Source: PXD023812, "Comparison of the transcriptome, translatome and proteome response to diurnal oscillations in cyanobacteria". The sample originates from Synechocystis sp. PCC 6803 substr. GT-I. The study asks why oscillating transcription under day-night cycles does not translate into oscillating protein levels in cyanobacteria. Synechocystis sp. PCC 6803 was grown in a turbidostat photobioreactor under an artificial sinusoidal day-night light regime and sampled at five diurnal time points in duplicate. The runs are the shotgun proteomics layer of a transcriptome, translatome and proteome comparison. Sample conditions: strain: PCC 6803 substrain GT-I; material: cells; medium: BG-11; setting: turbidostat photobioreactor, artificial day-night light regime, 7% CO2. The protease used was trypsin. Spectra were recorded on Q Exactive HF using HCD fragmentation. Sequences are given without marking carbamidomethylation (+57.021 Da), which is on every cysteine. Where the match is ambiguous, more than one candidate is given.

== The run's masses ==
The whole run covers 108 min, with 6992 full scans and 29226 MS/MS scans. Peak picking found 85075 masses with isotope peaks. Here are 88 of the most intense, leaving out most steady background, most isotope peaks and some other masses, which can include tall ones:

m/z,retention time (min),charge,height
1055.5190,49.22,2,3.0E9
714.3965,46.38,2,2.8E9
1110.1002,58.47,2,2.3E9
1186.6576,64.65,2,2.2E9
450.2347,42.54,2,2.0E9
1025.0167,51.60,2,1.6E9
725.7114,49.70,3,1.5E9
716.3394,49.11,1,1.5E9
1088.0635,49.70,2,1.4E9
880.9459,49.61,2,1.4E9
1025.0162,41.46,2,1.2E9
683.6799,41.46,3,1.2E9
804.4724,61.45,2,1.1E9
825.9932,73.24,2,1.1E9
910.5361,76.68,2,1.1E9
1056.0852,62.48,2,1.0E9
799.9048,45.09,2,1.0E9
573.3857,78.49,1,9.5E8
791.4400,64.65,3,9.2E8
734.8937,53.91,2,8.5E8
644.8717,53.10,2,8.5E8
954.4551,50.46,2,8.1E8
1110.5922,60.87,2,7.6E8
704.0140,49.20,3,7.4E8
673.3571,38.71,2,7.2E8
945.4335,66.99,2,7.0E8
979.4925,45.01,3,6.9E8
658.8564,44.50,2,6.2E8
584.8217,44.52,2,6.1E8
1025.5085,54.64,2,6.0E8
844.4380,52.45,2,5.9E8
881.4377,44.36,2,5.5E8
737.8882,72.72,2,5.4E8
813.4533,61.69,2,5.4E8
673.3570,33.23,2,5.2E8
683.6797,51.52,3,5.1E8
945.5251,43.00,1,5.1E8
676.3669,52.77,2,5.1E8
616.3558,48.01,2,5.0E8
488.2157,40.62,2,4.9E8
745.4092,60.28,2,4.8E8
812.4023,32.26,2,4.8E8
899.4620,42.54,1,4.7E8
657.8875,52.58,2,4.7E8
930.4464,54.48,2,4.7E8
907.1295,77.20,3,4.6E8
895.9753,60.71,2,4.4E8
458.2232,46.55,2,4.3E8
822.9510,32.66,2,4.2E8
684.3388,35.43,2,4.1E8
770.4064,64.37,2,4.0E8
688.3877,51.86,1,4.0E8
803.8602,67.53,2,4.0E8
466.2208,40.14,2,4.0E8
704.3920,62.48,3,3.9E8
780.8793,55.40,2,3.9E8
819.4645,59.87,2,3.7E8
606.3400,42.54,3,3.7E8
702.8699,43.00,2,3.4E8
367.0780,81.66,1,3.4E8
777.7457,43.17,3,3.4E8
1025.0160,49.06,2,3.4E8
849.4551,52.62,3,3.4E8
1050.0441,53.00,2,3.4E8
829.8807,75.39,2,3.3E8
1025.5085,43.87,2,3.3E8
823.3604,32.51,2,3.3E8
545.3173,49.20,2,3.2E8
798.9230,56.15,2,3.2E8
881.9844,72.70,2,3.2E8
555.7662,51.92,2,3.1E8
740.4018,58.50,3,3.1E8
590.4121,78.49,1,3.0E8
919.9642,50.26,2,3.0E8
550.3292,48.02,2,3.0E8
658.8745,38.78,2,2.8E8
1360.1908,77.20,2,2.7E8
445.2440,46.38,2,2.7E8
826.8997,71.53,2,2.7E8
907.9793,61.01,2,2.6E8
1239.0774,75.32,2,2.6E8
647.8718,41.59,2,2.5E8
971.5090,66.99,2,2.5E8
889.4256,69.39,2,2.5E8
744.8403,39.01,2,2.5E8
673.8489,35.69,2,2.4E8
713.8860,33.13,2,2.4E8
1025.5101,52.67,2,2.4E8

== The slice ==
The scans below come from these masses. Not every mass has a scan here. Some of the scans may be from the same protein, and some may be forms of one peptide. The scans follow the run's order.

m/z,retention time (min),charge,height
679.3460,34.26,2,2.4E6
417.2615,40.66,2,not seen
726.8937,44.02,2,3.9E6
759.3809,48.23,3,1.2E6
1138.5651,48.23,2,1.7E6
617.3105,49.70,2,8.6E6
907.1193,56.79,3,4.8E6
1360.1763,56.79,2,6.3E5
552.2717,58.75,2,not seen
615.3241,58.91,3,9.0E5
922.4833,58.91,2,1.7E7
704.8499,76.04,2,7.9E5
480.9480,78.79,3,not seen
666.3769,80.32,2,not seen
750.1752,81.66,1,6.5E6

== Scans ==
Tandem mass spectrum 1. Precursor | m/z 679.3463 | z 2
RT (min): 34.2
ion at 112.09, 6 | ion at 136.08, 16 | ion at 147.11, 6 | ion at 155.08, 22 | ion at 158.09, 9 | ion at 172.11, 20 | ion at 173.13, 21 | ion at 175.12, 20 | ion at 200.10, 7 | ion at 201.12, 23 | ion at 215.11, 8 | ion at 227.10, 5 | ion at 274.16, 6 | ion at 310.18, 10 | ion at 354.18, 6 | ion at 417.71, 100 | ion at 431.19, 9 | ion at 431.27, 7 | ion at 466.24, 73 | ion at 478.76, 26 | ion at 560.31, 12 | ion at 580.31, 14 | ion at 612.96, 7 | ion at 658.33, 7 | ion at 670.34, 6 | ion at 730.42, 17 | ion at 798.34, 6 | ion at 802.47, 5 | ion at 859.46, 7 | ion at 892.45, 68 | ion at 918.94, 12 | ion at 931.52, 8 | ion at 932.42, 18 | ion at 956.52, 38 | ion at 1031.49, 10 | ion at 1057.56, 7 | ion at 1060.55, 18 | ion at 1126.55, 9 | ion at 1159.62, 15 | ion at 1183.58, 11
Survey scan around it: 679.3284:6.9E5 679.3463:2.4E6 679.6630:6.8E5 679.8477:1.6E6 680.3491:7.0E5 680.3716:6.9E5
Leading candidate: (-17.03)-QVVVDRPDYAGR (90%)
Peak labels:
112.09: imm(R-NH3)
136.08: imm(Y)
158.09: y1-NH3
175.12: y1
215.11: y2-NH3
310.18: b3
417.71: y7++
466.24: y4
670.34: prec-H2O++
892.45: b8
932.42: y8-NH3
1031.49: y9-NH3
1126.55: b10
1183.58: b11
Likely interfering peptide: QAPGFEEGYTPEGIEAGRK (3+), giving y1 147.11, b2 200.10, b4 354.18, y4 431.27, y5 560.31, y7 730.42, y8 859.46, y9 956.52, y10 1057.56

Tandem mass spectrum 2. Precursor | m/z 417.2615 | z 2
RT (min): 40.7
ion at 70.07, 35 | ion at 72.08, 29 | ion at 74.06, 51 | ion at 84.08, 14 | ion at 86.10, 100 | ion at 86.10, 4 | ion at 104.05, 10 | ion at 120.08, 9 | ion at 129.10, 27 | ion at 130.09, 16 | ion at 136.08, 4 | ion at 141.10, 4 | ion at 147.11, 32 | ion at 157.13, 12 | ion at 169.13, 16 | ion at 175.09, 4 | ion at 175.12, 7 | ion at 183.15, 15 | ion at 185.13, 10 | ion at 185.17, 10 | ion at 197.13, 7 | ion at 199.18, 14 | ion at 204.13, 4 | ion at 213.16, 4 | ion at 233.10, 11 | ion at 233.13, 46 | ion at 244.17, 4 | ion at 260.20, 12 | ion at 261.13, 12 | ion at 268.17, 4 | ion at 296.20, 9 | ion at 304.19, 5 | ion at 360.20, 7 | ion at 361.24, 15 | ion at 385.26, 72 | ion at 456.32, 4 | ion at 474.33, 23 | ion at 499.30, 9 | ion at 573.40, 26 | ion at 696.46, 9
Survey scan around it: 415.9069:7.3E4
Leading candidate: M(+15.99)LVLTLK (99%)
Peak labels:
72.08: imm(V)
74.06: imm(T)
84.08: imm(K-NH3)
86.10: imm(L/I)
104.05: imm(M)
129.10: y1-H2O
130.09: y1-NH3
147.11: y1
185.17: internal LV-CO
197.13: b2-CH4SO
213.16: internal LV
233.13: a2
260.20: y2
261.13: b2
296.20: b3-CH4SO
360.20: b3
361.24: y3
385.26: prec-CH4SO++
456.32: y4-H2O
474.33: y4
573.40: y5

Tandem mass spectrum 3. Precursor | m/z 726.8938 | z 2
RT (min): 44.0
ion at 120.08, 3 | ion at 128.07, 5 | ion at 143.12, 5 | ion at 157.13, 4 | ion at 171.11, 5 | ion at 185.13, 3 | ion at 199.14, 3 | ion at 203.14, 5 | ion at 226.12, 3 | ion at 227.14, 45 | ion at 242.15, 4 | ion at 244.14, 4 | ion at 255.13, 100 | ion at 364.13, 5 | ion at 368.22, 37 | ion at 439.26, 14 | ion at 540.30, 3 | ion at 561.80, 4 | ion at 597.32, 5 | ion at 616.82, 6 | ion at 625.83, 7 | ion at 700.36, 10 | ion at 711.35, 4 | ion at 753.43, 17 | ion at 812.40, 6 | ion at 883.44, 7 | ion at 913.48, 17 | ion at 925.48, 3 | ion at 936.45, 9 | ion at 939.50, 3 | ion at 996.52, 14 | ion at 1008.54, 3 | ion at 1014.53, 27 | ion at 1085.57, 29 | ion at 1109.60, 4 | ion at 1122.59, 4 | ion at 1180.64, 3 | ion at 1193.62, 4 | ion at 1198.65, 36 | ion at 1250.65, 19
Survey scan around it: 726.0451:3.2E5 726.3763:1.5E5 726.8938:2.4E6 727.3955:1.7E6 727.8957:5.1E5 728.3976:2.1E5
Leading candidate: ELLTAIASLDNHR (60%)
Peak labels:
439.26: b4-H2O
597.32: y11-NH3++
812.40: y7
925.48: y8
996.52: y9
1193.62: y11-NH3

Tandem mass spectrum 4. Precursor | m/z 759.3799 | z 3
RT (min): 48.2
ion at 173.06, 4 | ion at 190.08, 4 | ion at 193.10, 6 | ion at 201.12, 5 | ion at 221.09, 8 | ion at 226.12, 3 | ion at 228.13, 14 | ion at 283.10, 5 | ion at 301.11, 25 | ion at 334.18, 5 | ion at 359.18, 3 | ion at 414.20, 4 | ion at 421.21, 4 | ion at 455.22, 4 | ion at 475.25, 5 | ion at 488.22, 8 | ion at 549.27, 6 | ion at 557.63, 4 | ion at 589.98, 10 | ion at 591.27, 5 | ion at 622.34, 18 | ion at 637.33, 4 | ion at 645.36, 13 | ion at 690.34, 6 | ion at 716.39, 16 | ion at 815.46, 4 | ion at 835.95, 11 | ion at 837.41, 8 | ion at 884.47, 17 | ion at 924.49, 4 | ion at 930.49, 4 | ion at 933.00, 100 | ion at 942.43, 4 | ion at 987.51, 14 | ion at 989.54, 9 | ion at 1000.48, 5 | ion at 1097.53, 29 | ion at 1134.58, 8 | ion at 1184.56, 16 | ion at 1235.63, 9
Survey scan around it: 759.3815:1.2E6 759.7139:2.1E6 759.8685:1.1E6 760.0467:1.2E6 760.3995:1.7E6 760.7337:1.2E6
Leading candidate: VQMEPQTQVTFGDVAGIEQAK (99%)
Peak labels:
201.12: y2-NH3
228.13: b2
359.18: b3
455.22: internal PQTQ
475.25: y4
488.22: b4
645.36: y6
716.39: y7
815.46: y8
930.49: y9
942.43: b8
987.51: y10
1134.58: y11
1235.63: y12
Likely interfering peptide: GYISPYFVTDAER (2+), giving b2 221.09, b3 334.18, b4 421.21, y5 591.27, y6 690.34, y7 837.41, y8 1000.48, y9 1097.53, y10 1184.56

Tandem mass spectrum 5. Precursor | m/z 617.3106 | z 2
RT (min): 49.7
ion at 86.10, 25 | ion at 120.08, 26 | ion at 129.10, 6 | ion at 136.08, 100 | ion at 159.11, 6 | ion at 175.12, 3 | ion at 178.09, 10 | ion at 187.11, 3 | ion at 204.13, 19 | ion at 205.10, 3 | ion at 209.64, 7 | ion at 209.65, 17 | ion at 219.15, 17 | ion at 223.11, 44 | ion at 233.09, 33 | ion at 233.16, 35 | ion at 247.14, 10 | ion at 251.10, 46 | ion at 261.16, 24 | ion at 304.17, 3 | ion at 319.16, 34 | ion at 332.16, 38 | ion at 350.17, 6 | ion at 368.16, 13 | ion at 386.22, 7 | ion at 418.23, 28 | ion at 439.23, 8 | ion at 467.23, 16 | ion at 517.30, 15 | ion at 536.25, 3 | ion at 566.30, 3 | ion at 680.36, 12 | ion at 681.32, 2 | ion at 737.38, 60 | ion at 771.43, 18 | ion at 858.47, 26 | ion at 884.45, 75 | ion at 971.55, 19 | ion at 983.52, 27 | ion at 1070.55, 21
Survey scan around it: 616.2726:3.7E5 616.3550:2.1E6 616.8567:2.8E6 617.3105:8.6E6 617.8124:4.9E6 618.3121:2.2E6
Leading candidate: YSVFGYVVDGK (99%)
Peak labels:
120.08: imm(F)
129.10: y1-H2O
136.08: imm(Y)
187.11: y2-NH3
204.13: y2
205.10: internal FG
219.15: internal VF-CO
223.11: a2
233.09: b2-H2O
247.14: internal VF
251.10: b2
304.17: internal VFG
319.16: y3
332.16: b3-H2O
350.17: b3
368.16: internal FGY
418.23: y4
467.23: internal VFGY
517.30: y5
536.25: b5-H2O
680.36: y6
737.38: y7
884.45: y8
983.52: y9
1070.55: y10

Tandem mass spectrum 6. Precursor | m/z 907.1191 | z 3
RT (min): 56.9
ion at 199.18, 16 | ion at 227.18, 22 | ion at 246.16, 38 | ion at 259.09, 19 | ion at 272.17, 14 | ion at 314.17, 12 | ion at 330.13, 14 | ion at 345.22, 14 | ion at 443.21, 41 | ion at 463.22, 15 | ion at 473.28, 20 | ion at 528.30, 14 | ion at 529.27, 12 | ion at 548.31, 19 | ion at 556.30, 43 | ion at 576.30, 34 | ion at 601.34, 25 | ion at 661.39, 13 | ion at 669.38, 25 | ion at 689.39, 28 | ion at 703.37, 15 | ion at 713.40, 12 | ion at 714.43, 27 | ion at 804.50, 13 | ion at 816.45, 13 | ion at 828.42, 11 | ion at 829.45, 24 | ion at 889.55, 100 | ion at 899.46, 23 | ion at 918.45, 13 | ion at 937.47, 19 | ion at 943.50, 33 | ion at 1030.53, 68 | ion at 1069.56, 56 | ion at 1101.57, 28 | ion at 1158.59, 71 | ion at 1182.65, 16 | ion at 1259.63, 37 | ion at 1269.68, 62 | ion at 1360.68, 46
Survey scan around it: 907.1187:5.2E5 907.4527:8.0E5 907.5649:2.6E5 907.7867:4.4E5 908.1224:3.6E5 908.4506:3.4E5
Leading candidate: IAEEIIFGEEEVTTGASNDLQQVAR (99%)
Peak labels:
199.18: internal II-CO
227.18: internal II
246.16: y2
259.09: internal EE
314.17: b3
330.13: internal AEE
345.22: y3
443.21: b4
473.28: y4
528.30: a5
556.30: b5
601.34: y5
669.38: b6
714.43: y6
816.45: b7
829.45: y7
943.50: y8
1030.53: y9
1101.57: y10
1158.59: y11
1259.63: y12
1360.68: y13

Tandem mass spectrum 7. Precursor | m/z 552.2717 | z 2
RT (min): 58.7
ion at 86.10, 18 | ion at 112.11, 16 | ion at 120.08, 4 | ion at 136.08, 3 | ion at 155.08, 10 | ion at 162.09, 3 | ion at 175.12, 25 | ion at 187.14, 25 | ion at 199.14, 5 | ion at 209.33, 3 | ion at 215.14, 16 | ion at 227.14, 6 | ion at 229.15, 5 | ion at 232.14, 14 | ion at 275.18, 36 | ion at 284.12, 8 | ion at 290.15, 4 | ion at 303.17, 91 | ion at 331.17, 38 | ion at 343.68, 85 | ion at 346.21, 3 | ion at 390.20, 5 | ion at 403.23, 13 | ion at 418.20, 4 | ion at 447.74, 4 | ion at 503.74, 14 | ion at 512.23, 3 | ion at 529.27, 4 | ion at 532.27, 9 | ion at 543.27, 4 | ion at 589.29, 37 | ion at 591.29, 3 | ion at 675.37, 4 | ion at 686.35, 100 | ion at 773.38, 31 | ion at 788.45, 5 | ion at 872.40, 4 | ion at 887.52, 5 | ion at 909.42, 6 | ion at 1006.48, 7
Leading candidate: PPGFNLMDGR (55%)
Peak labels:
86.10: imm(L/I)
120.08: imm(F)
175.12: y1
232.14: y2
503.74: y9++
543.27: prec-H2O++
591.29: y5
872.40: b8
909.42: y8
1006.48: y9

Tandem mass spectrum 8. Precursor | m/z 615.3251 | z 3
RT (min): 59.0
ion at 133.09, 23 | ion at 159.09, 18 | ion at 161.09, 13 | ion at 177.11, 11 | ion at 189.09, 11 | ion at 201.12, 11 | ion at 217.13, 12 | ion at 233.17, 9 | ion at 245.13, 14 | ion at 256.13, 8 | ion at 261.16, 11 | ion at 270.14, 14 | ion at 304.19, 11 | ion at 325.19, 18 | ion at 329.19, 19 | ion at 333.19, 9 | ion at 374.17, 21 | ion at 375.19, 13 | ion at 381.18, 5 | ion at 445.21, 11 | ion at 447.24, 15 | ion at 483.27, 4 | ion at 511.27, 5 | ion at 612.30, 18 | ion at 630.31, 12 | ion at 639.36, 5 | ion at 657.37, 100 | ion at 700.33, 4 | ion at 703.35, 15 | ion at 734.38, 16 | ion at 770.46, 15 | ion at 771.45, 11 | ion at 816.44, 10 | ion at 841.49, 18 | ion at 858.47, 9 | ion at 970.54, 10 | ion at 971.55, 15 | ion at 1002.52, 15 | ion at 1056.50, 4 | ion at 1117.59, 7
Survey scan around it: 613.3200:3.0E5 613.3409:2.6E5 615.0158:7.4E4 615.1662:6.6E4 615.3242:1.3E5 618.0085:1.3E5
Leading candidate: TSVSPGTPFEALPLNWK (99%)
Peak labels:
159.09: imm(W)
161.09: a2
189.09: b2
217.13: internal PF-CO
245.13: internal PF
256.13: internal PGT
270.14: b3-H2O
325.19: internal PLN
329.19: y5++
333.19: y2
374.17: internal PFE
375.19: b4
445.21: internal PFEA
447.24: y3
511.27: internal PLNW
612.30: b7-H2O
630.31: b7
657.37: y5
770.46: y6
841.49: y7
970.54: y8
1056.50: b11-H2O

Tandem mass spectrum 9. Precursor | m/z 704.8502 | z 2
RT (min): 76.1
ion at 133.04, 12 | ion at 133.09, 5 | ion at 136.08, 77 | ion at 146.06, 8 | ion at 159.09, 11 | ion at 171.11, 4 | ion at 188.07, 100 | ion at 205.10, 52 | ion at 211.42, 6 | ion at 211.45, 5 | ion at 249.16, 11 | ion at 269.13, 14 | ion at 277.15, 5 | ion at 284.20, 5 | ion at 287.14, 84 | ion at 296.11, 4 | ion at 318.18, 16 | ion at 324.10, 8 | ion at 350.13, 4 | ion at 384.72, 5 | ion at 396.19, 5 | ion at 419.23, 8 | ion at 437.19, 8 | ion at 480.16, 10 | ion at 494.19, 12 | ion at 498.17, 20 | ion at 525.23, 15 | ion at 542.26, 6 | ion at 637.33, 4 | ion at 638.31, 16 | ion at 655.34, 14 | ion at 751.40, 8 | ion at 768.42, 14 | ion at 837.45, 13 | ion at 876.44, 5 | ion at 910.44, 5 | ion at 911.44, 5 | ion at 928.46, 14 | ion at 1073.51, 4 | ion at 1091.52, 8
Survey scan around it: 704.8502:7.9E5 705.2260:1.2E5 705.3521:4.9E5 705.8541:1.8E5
Leading candidate: QGIGGEILCYIW (99%)
Peak labels:
133.04: imm(C(cam))
136.08: imm(Y)
159.09: imm(W)
171.11: internal GI
205.10: y1
249.16: internal YI-CO
277.15: internal YI
296.11: internal CY-CO
318.18: y2
324.10: internal CY
396.19: b5-NH3
437.19: internal LCY
525.23: b6-NH3
542.26: b6
637.33: b7-H2O
638.31: b7-NH3
655.34: b7
751.40: b8-NH3
768.42: b8
910.44: b9-H2O
911.44: b9-NH3
928.46: b9
1073.51: b10-H2O
1091.52: b10

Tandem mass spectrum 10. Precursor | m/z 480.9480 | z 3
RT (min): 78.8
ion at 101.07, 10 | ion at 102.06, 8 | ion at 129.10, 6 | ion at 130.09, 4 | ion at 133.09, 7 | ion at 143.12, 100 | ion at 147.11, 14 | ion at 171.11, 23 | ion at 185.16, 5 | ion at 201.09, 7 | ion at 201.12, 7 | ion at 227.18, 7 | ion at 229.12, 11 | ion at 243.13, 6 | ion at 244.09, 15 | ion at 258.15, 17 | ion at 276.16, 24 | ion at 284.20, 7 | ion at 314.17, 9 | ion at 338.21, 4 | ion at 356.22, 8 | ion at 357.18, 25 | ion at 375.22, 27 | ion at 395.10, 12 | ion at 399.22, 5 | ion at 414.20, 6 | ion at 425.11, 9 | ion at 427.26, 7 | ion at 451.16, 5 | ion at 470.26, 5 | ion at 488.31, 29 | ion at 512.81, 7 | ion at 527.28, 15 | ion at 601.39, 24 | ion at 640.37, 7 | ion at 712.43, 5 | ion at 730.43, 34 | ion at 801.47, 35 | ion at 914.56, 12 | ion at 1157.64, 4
Leading candidate: GILDQLAEILVEK (99%)
Peak labels:
101.07: imm(Q)
102.06: imm(E)
129.10: y1-H2O
130.09: y1-NH3
143.12: a2
147.11: y1
171.11: b2
201.09: internal AE
201.12: internal LD-CO
227.18: internal IL
229.12: internal LD
243.13: internal EI
244.09: internal DQ
258.15: y2-H2O
276.16: y2
284.20: b3
314.17: internal LAE
338.21: internal EIL-H2O
356.22: internal EIL
357.18: internal LDQ
375.22: y3
399.22: b4
427.26: internal LAEI
470.26: internal ILDQ
488.31: y4
512.81: y9-H2O++
527.28: b5
601.39: y5
640.37: b6
712.43: y6-H2O
730.43: y6
801.47: y7
914.56: y8
1157.64: y10

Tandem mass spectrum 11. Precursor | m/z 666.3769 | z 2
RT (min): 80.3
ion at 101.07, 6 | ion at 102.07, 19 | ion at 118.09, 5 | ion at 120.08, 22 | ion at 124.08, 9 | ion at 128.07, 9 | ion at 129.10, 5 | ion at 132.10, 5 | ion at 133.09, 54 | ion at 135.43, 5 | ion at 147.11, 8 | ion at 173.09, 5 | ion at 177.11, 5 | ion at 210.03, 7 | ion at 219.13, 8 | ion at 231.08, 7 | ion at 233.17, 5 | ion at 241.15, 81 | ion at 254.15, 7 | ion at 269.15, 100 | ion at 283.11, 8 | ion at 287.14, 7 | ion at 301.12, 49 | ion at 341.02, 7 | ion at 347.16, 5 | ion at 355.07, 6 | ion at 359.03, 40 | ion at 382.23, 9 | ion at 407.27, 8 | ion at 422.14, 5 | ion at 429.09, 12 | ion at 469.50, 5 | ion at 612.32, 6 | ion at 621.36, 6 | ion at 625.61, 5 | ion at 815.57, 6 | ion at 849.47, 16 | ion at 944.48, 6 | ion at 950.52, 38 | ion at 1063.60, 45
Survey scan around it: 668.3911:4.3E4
Leading candidate: (+26.02)-LELTEVVDFLK (80%)
Peak labels:
120.08: imm(F)
129.10: y1-H2O
147.11: y1
241.15: a2
269.15: b2
382.23: b3
407.27: y3
612.32: b5
621.36: y5
849.47: y7
950.52: y8
1063.60: y9

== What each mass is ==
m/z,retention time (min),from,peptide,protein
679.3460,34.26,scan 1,(-17.03)-QVVVDRPDYAGR,ftsH3
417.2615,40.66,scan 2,M(+15.99)LVLTLK,rpsH
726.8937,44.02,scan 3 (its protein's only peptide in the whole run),ELLTAIASLDNHR (uncertain),"cbbZp, if the peptide is right (rests on one peptide)"
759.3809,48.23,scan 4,VQMEPQTQVTFGDVAGIEQAK,ftsH3
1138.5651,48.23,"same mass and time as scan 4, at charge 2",VQMEPQTQVTFGDVAGIEQAK,ftsH3
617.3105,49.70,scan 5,YSVFGYVVDGK,sll0408
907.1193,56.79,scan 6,IAEEIIFGEEEVTTGASNDLQQVAR,ftsH3
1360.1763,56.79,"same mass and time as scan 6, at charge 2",IAEEIIFGEEEVTTGASNDLQQVAR,ftsH3
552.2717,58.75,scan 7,PPGFNLMDGR (uncertain),"sll0408, if the peptide is right"
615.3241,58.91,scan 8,TSVSPGTPFEALPLNWK,rub
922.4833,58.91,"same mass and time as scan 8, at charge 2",TSVSPGTPFEALPLNWK,rub
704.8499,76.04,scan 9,QGIGGEILCYIW,rpsH
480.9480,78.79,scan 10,GILDQLAEILVEK,ftsH3
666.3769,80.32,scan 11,(+26.02)-LELTEVVDFLK (uncertain),"ftsH3, if the peptide is right"
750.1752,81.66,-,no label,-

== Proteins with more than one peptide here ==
- Scans 1, 4, 6 and 10: 4 peptides of ATP-dependent zinc metalloprotease FtsH 3 (ftsH3, P72991). These scans cover residues 150-170, 325-336, 486-510 and 581-593 of its 616 residues. Scan 11 may belong here too.
- Scans 2 and 9: 2 peptides of Small ribosomal subunit protein uS8 (rpsH, P73307). These scans cover residues 59-65 and 122-133 of its 133 residues.